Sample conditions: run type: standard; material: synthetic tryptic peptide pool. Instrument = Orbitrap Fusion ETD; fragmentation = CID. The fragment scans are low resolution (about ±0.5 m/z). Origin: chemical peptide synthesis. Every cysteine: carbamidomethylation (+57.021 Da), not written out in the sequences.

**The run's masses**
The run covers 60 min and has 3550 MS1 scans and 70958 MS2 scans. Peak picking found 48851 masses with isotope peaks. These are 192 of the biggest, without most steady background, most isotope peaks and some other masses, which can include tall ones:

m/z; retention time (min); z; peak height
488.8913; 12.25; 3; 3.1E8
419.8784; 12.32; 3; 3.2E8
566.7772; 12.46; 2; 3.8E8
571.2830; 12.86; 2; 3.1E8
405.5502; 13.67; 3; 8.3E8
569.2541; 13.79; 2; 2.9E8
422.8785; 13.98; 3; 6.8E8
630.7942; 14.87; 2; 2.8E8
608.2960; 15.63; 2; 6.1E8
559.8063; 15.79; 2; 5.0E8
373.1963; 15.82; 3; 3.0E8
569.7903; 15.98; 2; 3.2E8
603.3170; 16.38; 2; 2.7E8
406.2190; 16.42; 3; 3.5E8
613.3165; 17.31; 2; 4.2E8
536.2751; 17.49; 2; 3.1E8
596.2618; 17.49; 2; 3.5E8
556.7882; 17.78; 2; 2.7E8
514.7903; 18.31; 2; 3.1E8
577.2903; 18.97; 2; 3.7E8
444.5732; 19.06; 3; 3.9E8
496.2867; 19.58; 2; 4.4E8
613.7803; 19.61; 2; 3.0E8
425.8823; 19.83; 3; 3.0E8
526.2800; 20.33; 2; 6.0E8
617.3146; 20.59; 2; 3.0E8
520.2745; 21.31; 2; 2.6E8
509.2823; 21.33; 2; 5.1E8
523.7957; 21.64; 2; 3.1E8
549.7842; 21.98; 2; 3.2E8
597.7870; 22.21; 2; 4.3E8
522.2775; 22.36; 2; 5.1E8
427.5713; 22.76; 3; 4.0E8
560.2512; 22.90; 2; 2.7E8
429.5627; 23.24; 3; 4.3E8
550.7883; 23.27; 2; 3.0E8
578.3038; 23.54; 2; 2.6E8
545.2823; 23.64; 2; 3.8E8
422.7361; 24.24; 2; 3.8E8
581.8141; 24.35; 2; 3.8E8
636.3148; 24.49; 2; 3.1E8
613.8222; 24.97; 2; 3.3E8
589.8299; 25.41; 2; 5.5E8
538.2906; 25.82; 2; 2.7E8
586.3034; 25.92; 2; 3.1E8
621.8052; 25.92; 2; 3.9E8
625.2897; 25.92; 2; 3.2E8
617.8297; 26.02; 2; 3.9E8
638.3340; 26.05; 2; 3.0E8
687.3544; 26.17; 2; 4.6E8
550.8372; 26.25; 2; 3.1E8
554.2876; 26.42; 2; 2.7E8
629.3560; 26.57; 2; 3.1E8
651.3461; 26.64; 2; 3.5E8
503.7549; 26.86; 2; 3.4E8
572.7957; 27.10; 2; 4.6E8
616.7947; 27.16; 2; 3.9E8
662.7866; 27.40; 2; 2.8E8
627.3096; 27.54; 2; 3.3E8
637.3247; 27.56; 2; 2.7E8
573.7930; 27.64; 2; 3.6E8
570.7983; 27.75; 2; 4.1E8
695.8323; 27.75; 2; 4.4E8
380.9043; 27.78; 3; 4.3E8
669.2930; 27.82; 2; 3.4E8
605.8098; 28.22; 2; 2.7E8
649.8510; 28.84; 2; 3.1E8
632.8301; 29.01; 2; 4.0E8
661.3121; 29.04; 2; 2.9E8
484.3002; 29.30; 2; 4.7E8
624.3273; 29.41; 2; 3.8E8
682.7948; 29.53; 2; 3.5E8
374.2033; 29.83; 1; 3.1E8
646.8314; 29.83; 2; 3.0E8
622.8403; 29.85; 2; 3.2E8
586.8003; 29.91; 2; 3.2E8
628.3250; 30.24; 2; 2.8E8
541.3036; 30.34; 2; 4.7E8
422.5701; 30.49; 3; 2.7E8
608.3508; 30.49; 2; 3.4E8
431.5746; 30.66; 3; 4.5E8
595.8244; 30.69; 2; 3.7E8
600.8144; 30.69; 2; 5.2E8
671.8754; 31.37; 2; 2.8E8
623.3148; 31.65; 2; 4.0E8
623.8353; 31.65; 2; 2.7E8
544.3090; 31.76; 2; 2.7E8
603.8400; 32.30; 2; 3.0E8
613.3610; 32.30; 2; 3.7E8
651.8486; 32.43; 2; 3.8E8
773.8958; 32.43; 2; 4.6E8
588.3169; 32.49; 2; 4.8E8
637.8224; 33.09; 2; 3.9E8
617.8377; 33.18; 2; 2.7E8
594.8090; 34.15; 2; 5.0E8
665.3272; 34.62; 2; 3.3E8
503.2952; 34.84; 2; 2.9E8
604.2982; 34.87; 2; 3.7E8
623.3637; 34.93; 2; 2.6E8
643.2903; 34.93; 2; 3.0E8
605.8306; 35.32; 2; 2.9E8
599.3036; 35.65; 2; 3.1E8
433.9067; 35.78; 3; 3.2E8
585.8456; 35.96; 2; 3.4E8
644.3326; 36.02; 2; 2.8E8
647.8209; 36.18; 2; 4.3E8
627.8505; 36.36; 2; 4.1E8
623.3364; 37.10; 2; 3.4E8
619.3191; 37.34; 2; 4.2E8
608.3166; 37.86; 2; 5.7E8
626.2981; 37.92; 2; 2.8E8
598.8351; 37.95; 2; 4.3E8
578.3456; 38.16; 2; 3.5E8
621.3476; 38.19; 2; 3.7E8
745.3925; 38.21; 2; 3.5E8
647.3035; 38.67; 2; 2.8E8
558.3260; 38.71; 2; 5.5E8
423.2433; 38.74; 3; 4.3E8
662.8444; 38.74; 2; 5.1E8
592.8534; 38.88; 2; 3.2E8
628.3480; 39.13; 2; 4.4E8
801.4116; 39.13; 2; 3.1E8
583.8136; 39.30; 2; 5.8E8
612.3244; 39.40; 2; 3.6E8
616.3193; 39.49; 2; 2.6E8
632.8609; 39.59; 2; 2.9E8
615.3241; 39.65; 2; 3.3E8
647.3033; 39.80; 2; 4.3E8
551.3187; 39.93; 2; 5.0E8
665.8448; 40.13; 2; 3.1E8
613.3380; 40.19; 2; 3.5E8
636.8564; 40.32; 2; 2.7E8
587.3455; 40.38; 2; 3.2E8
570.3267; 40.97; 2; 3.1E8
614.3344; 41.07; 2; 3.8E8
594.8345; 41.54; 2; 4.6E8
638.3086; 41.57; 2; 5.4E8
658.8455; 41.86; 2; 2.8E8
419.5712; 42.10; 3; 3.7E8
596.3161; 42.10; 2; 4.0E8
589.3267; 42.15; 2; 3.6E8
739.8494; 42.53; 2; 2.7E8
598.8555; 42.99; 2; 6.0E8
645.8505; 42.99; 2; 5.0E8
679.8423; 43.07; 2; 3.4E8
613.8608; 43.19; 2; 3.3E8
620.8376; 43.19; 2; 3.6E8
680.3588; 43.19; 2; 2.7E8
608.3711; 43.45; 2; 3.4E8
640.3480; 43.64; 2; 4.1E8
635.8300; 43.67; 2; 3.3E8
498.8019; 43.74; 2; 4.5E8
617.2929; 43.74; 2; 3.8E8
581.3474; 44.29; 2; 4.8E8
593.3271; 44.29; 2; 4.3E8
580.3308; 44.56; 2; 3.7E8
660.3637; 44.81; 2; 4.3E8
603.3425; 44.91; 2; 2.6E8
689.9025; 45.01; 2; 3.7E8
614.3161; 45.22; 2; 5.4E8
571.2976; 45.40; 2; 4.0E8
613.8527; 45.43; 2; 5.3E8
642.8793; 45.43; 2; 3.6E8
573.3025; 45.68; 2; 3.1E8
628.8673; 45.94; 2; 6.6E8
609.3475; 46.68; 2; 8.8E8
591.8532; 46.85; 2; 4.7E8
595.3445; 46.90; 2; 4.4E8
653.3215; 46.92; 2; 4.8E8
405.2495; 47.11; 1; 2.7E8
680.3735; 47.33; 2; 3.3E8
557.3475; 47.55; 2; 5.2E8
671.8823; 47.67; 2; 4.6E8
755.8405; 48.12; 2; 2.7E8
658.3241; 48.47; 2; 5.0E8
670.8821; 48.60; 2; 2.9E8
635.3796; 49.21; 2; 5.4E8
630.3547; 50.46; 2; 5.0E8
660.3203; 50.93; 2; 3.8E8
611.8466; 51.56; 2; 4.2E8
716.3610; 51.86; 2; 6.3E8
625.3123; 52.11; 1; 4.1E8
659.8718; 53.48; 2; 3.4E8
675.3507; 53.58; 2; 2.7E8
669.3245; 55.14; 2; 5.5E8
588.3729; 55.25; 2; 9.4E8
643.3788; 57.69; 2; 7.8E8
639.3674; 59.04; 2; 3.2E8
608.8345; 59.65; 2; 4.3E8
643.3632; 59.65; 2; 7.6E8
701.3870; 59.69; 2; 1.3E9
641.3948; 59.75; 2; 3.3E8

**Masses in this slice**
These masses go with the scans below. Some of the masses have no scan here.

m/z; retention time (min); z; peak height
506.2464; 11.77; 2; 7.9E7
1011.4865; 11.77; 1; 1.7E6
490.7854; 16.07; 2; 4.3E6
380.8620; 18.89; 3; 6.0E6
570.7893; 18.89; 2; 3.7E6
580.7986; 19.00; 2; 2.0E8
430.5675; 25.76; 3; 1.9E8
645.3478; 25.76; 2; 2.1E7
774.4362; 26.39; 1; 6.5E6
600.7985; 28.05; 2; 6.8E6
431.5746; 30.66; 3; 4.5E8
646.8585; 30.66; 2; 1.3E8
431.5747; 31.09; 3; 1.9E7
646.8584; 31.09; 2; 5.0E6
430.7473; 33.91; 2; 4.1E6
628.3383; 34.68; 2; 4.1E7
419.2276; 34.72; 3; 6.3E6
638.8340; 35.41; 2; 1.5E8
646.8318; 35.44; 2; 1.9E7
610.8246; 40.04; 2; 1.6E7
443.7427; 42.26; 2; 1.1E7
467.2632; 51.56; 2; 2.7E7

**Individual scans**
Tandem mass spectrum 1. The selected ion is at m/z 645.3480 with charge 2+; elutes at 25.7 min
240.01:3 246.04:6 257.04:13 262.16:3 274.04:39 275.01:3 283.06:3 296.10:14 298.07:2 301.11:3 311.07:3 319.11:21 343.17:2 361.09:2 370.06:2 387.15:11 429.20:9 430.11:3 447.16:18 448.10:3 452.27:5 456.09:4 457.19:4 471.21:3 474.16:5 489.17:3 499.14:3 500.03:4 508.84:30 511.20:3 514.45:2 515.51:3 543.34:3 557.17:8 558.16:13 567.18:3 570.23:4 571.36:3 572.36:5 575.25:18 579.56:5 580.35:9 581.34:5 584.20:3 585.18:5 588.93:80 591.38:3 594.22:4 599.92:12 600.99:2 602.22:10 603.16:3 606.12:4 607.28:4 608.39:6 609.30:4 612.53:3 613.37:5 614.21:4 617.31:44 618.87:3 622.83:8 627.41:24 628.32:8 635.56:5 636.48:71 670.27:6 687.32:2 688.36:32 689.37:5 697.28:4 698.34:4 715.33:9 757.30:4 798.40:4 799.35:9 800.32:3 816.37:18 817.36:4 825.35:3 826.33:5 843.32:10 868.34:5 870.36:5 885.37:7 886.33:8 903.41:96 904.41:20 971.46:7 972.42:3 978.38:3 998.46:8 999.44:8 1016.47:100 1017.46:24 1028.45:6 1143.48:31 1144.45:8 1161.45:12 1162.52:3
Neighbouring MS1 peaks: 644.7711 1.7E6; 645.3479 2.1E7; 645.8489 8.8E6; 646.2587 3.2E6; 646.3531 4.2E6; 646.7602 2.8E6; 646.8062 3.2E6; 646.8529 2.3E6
Identified fragments:
- y2, 262.16
- y3, 319.11
- y4, 447.16
- y5, 575.25
- y6, 688.36
- y7, 816.37
- y8, 903.41
- y9, 1016.47
- y9^2+, 508.84
- y10^2+, 588.93
- b2, 274.04
- b3, 387.15
- b4, 474.16
- b5, 602.22
- b6, 715.33
- b7, 843.32
- b8, 971.46
- b9, 1028.45
- b10, 1143.48
- y3-18, 301.11
- y4-18, 429.20
- y5-17, 558.16
- y6-18, 670.27
- y7-18, 798.40
- y7-17, 799.35
- y8-18, 885.37
- y8-17, 886.33
- y9-18, 998.46
- y9-17, 999.44
- b2-17, 257.04
- b4-18, 456.09
- b5-18, 584.20
- b5-17, 585.18
- b6-18, 697.28
- b6-17, 698.34
- b7-18, 825.35
- b7-17, 826.33
- a2, 246.04
- a6, 687.32
- p-18^2+, 636.48
- y4 isotope, 448.10
- b5 isotope, 603.16
- y6 isotope, 689.37
- y7-17 isotope, 800.32
- y7 isotope, 817.36
- y8 isotope, 904.41
- b8 isotope, 972.42
- y9 isotope, 1017.46
- b10 isotope, 1144.45
Peptide: LCLSQLQKGDK - confident, 99%

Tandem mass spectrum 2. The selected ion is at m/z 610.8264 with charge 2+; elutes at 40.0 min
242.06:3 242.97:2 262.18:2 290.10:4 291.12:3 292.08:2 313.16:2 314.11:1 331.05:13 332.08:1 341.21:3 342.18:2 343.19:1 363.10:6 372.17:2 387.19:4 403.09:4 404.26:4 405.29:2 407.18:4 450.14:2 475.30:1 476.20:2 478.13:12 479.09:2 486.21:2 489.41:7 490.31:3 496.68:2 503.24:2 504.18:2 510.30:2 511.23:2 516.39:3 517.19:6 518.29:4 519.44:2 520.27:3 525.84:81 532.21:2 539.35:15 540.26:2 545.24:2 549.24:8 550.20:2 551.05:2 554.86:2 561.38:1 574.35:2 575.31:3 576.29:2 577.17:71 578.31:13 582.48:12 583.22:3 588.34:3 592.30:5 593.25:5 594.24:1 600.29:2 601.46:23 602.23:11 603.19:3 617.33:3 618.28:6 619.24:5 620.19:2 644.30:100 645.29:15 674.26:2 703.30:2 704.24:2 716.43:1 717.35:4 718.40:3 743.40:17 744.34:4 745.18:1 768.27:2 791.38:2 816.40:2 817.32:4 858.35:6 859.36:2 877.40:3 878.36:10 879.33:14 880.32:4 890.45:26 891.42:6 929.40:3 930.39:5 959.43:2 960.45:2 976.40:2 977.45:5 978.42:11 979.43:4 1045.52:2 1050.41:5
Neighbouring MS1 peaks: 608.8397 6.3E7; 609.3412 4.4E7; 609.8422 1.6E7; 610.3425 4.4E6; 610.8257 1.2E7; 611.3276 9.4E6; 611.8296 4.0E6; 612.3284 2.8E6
Identified fragments:
- y3, 363.10
- y6, 644.30
- y7, 743.40
- y8, 890.45
- y9, 1050.41
- y9^2+, 525.84
- b3, 331.05
- b4, 478.13
- b5, 577.17
- b8, 858.35
- b9, 959.43
- a5, 549.24
- b4 isotope, 479.09
- b5 isotope, 578.31
- y6 isotope, 645.29
- y7 isotope, 744.34
- b8 isotope, 859.36
- y8 isotope, 891.42
- b9 isotope, 960.45
Peptide: AVCFVPALTSR - confident, 99%

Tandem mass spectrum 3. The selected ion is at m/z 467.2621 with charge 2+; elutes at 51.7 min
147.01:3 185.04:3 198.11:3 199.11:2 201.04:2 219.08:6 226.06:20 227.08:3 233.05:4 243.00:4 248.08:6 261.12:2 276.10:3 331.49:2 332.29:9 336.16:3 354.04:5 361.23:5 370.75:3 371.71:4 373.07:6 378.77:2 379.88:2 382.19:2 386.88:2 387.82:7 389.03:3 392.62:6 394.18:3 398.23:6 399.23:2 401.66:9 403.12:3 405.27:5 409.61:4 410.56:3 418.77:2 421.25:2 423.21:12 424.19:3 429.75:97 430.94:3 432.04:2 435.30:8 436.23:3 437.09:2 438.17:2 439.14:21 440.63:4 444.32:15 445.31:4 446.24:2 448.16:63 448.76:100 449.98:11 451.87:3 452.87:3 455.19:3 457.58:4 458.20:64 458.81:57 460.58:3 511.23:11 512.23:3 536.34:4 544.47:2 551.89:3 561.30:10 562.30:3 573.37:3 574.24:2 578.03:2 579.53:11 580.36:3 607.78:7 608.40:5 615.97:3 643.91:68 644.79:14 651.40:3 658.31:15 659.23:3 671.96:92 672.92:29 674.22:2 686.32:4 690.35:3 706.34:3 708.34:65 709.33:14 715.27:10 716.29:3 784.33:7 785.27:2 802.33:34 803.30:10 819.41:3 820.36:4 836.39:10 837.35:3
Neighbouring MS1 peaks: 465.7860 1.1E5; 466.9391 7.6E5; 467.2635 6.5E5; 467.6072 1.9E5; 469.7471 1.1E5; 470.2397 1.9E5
Identified fragments:
- y2, 219.08
- y3, 276.10
- y4, 423.21
- y5, 536.34
- b2, 261.12
- b3, 398.23
- b4, 511.23
- b5, 658.31
- b6, 715.27
- b7, 802.33
- b7^2+, 401.66
- y2-18, 201.04
- b2-18, 243.00
- b7-18, 784.33
- a2, 233.05
- p-18^2+, 458.20
- b3 isotope, 399.23
- y4 isotope, 424.19
- b4 isotope, 512.23
- b5 isotope, 659.23
- b6 isotope, 716.29
- b7-18 isotope, 785.27
- b7 isotope, 803.30
Peptide: FLHIFGSL - confident, 99%

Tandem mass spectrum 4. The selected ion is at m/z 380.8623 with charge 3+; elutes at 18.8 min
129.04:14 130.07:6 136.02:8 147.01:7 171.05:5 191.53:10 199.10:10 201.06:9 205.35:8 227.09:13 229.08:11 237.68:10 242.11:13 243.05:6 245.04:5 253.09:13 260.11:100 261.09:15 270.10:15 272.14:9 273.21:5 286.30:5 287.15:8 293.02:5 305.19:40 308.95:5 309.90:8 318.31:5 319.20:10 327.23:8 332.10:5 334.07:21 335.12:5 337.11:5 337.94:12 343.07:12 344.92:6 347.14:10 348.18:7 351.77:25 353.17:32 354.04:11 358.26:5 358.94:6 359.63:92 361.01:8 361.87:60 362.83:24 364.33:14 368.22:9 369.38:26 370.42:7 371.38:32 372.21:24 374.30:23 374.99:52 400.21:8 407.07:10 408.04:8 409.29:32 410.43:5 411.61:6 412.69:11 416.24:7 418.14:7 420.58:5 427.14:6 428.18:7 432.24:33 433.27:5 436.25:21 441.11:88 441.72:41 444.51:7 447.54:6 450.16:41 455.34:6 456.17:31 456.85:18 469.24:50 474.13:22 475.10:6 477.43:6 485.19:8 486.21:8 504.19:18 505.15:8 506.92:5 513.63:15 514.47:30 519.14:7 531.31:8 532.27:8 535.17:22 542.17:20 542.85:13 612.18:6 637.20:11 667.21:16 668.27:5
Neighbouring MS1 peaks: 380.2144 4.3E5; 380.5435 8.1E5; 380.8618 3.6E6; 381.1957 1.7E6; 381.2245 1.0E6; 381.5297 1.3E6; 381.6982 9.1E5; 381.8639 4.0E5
Identified fragments:
- y1, 147.01
- y2, 260.11
- y4, 504.19
- y5, 667.21
- y5^2+, 334.07
- y7^2+, 436.25
- y8^2+, 514.47
- b2, 270.10
- b3, 327.23
- b4, 474.13
- b4^2+, 237.68
- b5, 637.20
- b5^2+, 319.20
- b7^2+, 441.11
- y1-18, 129.04
- a2 or y2-18, 242.11
- b2-17 or y4^2+, 253.09
- immonium Y, 136.02
- b4 isotope, 475.10
- y4 isotope, 505.15
- y5 isotope, 668.27
Peptide: LRGM(ox)YEDLK - confident, 99%

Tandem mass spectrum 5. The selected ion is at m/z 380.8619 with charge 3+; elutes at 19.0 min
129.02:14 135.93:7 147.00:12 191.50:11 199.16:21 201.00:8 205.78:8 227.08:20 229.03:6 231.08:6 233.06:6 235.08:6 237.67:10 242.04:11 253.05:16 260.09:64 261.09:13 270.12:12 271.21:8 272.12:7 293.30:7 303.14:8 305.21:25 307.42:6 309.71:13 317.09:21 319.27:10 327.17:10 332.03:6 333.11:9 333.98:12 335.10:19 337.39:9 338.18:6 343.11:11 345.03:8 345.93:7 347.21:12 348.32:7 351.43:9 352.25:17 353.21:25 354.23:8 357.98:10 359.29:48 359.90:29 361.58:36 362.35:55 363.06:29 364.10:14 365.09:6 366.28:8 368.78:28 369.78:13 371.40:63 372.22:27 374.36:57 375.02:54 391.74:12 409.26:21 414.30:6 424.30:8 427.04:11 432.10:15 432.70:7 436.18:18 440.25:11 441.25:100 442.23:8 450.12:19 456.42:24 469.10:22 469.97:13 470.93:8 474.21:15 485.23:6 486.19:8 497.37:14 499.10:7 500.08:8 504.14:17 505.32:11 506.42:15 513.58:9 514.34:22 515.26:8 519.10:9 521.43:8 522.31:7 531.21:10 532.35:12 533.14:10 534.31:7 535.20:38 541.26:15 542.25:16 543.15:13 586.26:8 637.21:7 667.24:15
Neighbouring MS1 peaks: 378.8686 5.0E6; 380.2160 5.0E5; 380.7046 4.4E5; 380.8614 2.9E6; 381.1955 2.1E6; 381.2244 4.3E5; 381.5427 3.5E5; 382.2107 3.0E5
The same precursor as scan 4 and at about the same time. Recurring here: scan 4's b5^2+, b7^2+, y1, y2, y4, y5, y7^2+ and y8^2+.
Identified fragments:
- y1, 147.00
- y2, 260.09
- y4, 504.14
- y5, 667.24
- y7^2+, 436.18
- y8^2+, 514.34
- b2, 270.12
- b3, 327.17
- b4, 474.21
- b4^2+, 237.67
- b5, 637.21
- b5^2+, 319.27
- b7^2+, 441.25
Peptide: LRGM(ox)YEDLK - confident, 99%

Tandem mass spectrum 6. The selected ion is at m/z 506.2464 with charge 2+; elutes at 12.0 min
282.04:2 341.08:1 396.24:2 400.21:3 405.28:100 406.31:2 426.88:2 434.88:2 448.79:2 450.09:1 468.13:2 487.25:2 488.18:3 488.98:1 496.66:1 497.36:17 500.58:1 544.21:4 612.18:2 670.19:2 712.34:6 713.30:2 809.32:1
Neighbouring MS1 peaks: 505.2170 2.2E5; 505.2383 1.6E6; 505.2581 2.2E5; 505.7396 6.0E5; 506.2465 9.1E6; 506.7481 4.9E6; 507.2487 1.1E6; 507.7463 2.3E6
Identified fragments:
- y4, 400.21
- y5, 487.25
- y6, 544.21
- y8, 712.34
- y9^2+, 405.28
- b5, 468.13
- b7, 612.18
- b3-18, 282.04
- p-18^2+, 497.36
- y8 isotope, 713.30
Peptide: DSPPAGSPAGR - confident, 99%

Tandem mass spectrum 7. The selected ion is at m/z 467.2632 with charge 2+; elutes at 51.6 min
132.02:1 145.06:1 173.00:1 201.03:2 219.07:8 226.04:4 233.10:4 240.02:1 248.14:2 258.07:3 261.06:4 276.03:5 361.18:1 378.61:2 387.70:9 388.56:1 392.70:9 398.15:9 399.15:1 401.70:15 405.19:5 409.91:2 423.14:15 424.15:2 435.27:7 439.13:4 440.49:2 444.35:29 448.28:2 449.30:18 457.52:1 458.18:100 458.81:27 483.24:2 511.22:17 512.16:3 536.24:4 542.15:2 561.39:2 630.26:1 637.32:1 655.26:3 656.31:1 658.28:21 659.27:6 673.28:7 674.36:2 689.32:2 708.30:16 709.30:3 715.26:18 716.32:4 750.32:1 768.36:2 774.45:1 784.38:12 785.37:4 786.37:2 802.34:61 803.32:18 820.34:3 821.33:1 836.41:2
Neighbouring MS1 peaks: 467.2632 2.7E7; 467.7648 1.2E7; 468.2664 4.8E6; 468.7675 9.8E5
The same precursor as scan 3 and at about the same time. Shared peaks include that scan's b5, b6, b7, b7^2+, y2, y3, y4 and y5.
Identified fragments:
- y1, 132.02
- y2, 219.07
- y3, 276.03
- y4, 423.14
- y5, 536.24
- y6, 673.28
- b2, 261.06
- b3, 398.15
- b4, 511.22
- b5, 658.28
- b6, 715.26
- b7, 802.34
- b7^2+, 401.70
- y2-18, 201.03
- y3-18, 258.07
- y4-18, 405.19
- y6-18, 655.26
- y7-18, 768.36
- b7-18, 784.38
- a2, 233.10
- p-18^2+, 458.18
- b3 isotope, 399.15
- y4 isotope, 424.15
- b4 isotope, 512.16
- y6-18 isotope, 656.31
- b5 isotope, 659.27
- y6 isotope, 674.36
- b6 isotope, 716.32
- b7 isotope, 803.32
Peptide: FLHIFGSL - confident, 99%

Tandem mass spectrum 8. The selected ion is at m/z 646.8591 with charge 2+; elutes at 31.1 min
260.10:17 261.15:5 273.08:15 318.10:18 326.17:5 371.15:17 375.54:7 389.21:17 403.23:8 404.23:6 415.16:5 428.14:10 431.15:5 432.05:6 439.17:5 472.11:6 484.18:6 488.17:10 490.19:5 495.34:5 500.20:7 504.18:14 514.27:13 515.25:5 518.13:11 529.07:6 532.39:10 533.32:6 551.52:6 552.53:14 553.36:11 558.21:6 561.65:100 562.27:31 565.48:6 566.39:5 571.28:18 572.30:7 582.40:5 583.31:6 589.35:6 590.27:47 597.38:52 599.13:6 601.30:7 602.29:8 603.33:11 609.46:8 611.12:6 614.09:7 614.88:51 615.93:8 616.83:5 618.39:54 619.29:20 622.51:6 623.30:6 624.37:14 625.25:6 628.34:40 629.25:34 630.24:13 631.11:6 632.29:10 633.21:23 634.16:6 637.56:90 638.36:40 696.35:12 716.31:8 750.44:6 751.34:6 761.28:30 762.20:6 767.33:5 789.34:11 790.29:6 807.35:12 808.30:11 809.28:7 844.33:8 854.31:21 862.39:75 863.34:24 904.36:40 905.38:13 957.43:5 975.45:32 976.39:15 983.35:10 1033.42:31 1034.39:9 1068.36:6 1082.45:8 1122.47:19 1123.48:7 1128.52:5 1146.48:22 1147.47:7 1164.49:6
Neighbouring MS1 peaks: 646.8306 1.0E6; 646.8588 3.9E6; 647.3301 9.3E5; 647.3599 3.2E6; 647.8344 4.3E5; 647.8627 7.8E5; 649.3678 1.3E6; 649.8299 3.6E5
Identified fragments:
- y2, 260.10
- y3, 389.21
- y4, 504.18
- y5, 633.21
- y6, 761.28
- y7, 862.39
- y8, 975.45
- y8^2+, 488.17
- y9, 1122.47
- y9^2+, 561.65
- y10^2+, 597.38
- b3, 318.10
- b4, 431.15
- b7, 789.34
- b8, 904.36
- b9, 1033.42
- b10, 1146.48
- y3-18, 371.15
- y7-18, 844.33
- y8-18, 957.43
- b5-18, 514.27
- b10-18, 1128.52
- a4, 403.23
- a6, 632.29
- p-18^2+, 637.56
- b5-18 isotope, 515.25
- y5 isotope, 634.16
- y6 isotope, 762.20
- b7 isotope, 790.29
- y7 isotope, 863.34
- b8 isotope, 905.38
- y8 isotope, 976.39
- b9 isotope, 1034.39
- y9 isotope, 1123.48
- b10 isotope, 1147.47
Peptide: VAFLTKEDELK - confident, 99%

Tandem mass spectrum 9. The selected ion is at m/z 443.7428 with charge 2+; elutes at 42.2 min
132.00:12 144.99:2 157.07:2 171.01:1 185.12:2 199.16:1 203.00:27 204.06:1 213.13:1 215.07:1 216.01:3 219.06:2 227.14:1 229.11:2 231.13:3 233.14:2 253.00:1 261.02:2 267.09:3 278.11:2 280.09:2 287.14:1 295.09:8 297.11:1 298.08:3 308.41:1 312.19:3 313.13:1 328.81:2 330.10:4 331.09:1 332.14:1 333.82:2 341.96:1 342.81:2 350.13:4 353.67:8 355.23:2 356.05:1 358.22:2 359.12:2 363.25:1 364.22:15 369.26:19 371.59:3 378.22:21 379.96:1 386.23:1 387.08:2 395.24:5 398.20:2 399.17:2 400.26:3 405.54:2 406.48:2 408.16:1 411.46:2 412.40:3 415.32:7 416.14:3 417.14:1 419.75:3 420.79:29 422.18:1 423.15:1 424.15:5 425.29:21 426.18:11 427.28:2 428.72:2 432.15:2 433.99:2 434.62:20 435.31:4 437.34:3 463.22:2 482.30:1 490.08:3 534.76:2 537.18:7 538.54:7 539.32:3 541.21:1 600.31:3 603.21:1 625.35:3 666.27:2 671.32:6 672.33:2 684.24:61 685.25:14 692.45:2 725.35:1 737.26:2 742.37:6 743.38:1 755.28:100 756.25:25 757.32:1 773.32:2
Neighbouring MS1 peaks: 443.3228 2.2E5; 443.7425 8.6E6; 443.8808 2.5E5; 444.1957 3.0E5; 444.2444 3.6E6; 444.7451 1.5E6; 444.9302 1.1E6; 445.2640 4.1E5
Identified fragments:
- y1, 132.00
- y2, 203.00
- y3, 350.13
- y4, 463.22
- y5, 600.31
- y6, 671.32
- y7, 742.37
- b2, 144.99
- b3, 216.01
- b5, 424.15
- b6, 537.18
- b7, 684.24
- b8, 755.28
- b8^2+, 378.22
- b8-18, 737.26
- b8-18^2+, 369.26
- p-18^2+, 434.62
- y6 isotope, 672.33
- b7 isotope, 685.25
- y7 isotope, 743.38
- b8 isotope, 756.25
Peptide: SGAAHLFAL - confident, 99%

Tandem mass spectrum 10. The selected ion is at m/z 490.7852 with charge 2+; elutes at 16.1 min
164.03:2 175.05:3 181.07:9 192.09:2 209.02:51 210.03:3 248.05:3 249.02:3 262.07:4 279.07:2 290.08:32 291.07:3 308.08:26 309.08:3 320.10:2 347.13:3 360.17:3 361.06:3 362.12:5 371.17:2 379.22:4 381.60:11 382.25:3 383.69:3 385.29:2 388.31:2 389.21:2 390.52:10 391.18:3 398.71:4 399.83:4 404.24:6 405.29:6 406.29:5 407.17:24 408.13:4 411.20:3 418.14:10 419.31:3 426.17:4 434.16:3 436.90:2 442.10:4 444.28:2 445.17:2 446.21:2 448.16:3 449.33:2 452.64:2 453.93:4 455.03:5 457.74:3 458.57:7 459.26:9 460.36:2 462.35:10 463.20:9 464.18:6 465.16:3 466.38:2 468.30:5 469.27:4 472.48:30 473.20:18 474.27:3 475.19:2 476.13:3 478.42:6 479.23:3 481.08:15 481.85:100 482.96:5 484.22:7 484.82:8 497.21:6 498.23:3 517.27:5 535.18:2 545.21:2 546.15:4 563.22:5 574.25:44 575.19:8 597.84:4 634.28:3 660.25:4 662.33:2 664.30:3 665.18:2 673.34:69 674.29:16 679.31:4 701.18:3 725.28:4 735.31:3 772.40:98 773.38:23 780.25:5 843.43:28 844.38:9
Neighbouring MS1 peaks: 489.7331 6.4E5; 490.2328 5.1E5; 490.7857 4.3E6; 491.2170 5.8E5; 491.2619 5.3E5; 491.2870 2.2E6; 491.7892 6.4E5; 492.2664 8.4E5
Identified fragments:
- y1, 175.05
- y3, 347.13
- y4, 418.14
- y5, 517.27
- y6, 574.25
- y7, 673.34
- y8, 772.40
- y9, 843.43
- b2, 209.02
- b3, 308.08
- b4, 407.17
- b6, 563.22
- b7, 634.28
- b8, 735.31
- b3-18, 290.08
- b4-18, 389.21
- b5-18, 446.21
- b6-18, 545.21
- a2, 181.07
- a4, 379.22
- p-18^2+, 481.85
- b4 isotope, 408.13
- y4 isotope, 419.31
- y6 isotope, 575.19
- y7 isotope, 674.29
- y8 isotope, 773.38
- y9 isotope, 844.38
Peptide: HAVVGVATAR - confident, 99%

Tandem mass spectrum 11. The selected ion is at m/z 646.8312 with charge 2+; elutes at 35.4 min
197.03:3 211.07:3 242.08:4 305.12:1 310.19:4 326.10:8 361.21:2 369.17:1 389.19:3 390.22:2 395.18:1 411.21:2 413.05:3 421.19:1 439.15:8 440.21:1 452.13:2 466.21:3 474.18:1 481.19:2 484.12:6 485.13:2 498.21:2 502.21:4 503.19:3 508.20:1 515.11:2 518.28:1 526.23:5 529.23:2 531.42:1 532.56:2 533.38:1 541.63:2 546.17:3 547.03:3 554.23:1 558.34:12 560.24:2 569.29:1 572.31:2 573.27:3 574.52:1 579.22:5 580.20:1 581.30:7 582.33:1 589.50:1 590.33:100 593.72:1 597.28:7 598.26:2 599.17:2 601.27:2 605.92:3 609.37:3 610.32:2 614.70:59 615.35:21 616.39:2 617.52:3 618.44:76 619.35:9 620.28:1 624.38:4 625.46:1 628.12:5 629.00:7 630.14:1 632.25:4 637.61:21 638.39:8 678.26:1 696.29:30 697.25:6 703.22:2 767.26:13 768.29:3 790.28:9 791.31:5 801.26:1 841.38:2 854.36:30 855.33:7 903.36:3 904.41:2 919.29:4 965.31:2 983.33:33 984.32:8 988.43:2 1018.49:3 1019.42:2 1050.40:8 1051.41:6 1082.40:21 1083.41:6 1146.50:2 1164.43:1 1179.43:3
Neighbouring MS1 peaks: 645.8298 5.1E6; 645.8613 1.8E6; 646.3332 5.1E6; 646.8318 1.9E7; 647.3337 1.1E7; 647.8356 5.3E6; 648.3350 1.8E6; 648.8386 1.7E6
Identified fragments:
- y4, 452.13
- y6, 696.29
- y7, 767.26
- y8, 854.36
- y9, 983.33
- y10, 1082.40
- y11, 1179.43
- y11^2+, 590.33
- b2, 211.07
- b3, 310.19
- b4, 439.15
- b5, 526.23
- b6, 597.28
- y9-18, 965.31
- b6-18, 579.22
- a4, 411.21
- p-18^2+, 637.61
- b4 isotope, 440.21
- b6-18 isotope, 580.20
- b6 isotope, 598.26
- y6 isotope, 697.25
- y7 isotope, 768.29
- y8 isotope, 855.33
- y9 isotope, 984.32
- y10 isotope, 1083.41
Peptide: IPVESAPM(ox)FSAK - confident, 99%

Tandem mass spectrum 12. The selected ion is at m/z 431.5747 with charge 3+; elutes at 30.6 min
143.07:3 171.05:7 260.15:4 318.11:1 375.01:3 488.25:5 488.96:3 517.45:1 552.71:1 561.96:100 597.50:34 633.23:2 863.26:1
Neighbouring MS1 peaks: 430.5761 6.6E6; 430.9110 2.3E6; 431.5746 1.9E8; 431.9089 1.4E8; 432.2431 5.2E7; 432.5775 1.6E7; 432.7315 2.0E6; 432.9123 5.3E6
The same neutral mass as scan 8, at another charge and at about the same time. Recurring here: scan 8's b3, y2, y5, y8^2+, y9^2+ and y10^2+.
Identified fragments:
- y2, 260.15
- y5, 633.23
- y8^2+, 488.25
- y9^2+, 561.96
- y9^3+, 375.01
- y10^2+, 597.50
- b2, 171.05
- b3, 318.11
- a2, 143.07
Peptide: VAFLTKEDELK - confident, 99%

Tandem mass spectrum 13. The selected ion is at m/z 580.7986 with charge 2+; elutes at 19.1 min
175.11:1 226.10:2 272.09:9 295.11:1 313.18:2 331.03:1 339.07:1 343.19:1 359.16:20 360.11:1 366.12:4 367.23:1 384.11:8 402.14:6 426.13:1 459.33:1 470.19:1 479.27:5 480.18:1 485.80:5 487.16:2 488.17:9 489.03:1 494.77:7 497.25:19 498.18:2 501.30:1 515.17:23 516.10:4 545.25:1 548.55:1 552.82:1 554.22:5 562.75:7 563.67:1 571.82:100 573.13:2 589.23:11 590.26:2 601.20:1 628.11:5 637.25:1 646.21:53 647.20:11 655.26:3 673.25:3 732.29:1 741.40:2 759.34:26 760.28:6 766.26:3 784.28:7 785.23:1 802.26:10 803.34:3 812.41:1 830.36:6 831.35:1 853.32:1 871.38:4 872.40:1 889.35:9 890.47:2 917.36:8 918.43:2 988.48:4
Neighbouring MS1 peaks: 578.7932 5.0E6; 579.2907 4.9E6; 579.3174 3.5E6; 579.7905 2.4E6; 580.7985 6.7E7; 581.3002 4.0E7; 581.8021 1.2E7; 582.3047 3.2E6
Identified fragments:
- y2, 272.09
- y3, 359.16
- y4, 488.17
- y5, 589.23
- y6, 646.21
- y7, 759.34
- y8, 830.36
- y9, 917.36
- y10, 988.48
- y10^2+, 494.77
- b5, 402.14
- b6, 515.17
- b8, 673.25
- b9, 802.26
- b10, 889.35
- y7-18, 741.40
- b5-18, 384.11
- b6-18, 497.25
- b7-18, 554.22
- b8-18, 655.26
- b9-18, 784.28
- b10-18, 871.38
- a6, 487.16
- p-18^2+, 571.82
- y3 isotope, 360.11
- y4 isotope, 489.03
- b6-18 isotope, 498.18
- b6 isotope, 516.10
- y5 isotope, 590.26
- y6 isotope, 647.20
- y7 isotope, 760.28
- b9-18 isotope, 785.23
- b9 isotope, 803.34
- y8 isotope, 831.35
- b10-18 isotope, 872.40
- b10 isotope, 890.47
- y9 isotope, 918.43
Peptide: ATASALGTESPR - confident, 99%

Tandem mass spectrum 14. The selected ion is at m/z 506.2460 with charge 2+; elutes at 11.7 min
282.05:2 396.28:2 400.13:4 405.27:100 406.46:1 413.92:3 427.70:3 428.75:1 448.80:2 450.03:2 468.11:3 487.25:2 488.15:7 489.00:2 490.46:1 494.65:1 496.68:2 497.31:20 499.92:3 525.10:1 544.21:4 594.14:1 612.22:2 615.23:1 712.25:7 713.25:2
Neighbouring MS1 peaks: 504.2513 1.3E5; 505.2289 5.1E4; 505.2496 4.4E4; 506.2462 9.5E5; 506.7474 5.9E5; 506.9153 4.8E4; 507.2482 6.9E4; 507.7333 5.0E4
Same precursor as scan 6 and at about the same time. Shared peaks include scan 6's b5, b7, y4, y6, y8 and y9^2+.
Identified fragments:
- y4, 400.13
- y6, 544.21
- y8, 712.25
- y9^2+, 405.27
- y10^2+, 448.80
- b5, 468.11
- b6, 525.10
- b7, 612.22
- b3-18, 282.05
- p-18^2+, 497.31
- y8 isotope, 713.25
Peptide: DSPPAGSPAGR - confident, 99%

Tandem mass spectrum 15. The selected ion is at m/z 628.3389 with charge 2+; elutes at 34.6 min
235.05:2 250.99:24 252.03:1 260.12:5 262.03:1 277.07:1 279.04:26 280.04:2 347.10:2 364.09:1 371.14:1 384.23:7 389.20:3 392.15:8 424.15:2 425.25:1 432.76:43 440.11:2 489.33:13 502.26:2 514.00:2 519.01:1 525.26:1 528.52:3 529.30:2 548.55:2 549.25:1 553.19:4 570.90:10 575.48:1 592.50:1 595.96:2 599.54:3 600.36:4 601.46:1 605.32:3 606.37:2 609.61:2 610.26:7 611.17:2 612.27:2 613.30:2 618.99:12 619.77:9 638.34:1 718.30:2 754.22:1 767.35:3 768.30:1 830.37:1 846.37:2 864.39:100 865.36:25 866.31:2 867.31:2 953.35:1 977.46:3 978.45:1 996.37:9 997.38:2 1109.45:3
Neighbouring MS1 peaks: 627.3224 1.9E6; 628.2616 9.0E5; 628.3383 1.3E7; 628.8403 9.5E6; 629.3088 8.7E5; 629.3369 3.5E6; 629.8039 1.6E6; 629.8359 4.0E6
Identified fragments:
- y2, 260.12
- y3, 389.20
- y4, 502.26
- y6, 767.35
- y6^2+, 384.23
- y7, 864.39
- y7^2+, 432.76
- y8, 977.46
- y9^2+, 570.90
- b2, 279.04
- b3, 392.15
- b8, 996.37
- b9, 1109.45
- y5-17, 613.30
- y7-18, 846.37
- a2, 250.99
- y8^2+ or b4, 489.33
- p-18^2+, 618.99
- y6 isotope, 768.30
- y7 isotope, 865.36
- b8 isotope, 997.38
Peptide: DYIPHQLELK - confident, 99%

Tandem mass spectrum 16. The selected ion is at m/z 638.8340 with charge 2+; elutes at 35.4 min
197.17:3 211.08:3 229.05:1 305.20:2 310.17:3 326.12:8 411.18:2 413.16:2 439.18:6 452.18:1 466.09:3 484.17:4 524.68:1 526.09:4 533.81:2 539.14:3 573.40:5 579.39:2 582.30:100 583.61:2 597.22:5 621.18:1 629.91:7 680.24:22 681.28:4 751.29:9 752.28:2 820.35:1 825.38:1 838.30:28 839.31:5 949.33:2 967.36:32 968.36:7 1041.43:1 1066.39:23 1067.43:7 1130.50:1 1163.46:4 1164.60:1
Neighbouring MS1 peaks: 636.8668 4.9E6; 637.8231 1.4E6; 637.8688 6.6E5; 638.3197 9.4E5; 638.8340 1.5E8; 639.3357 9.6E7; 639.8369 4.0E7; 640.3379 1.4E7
Against scan 11, the neutral mass is about 15.99 Da lighter. The peaks in common include scan 11's b2, b3, b4, b5, b6 and y4. Shifted by that mass: that scan's y6 to 680.24, y7 to 751.29, y8 to 838.30, y9 to 967.36, y10 to 1066.39.
Identified fragments:
- y4, 452.18
- y6, 680.24
- y7, 751.29
- y8, 838.30
- y9, 967.36
- y9^2+, 484.17
- y10, 1066.39
- y10^2+, 533.81
- y11, 1163.46
- y11^2+, 582.30
- b2, 211.08
- b3, 310.17
- b4, 439.18
- b5, 526.09
- b6, 597.22
- b8, 825.38
- b11, 1130.50
- y8-18, 820.35
- y9-18, 949.33
- b10-18, 1041.43
- p-18^2+, 629.91
- y6 isotope, 681.28
- y7 isotope, 752.28
- y8 isotope, 839.31
- y9 isotope, 968.36
- y10 isotope, 1067.43
- y11 isotope, 1164.60
Peptide: IPVESAPMFSAK - confident, 99%

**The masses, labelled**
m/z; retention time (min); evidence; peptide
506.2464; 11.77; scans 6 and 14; DSPPAGSPAGR
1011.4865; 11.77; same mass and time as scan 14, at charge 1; DSPPAGSPAGR
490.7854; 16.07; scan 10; HAVVGVATAR
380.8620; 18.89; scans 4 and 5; LRGM(ox)YEDLK
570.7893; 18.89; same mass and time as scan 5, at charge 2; LRGM(ox)YEDLK
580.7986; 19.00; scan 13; ATASALGTESPR
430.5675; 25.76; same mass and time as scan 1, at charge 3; LCLSQLQKGDK
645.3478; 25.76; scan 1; LCLSQLQKGDK
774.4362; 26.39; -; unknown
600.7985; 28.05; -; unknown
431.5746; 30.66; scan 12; VAFLTKEDELK
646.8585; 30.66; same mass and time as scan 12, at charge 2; VAFLTKEDELK
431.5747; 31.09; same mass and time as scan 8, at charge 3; VAFLTKEDELK
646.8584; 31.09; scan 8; VAFLTKEDELK
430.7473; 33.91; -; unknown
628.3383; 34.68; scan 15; DYIPHQLELK
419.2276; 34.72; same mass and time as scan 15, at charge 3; DYIPHQLELK
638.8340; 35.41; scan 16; IPVESAPMFSAK
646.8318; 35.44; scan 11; IPVESAPM(ox)FSAK
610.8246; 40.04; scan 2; AVCFVPALTSR
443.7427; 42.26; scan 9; SGAAHLFAL
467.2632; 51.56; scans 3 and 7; FLHIFGSL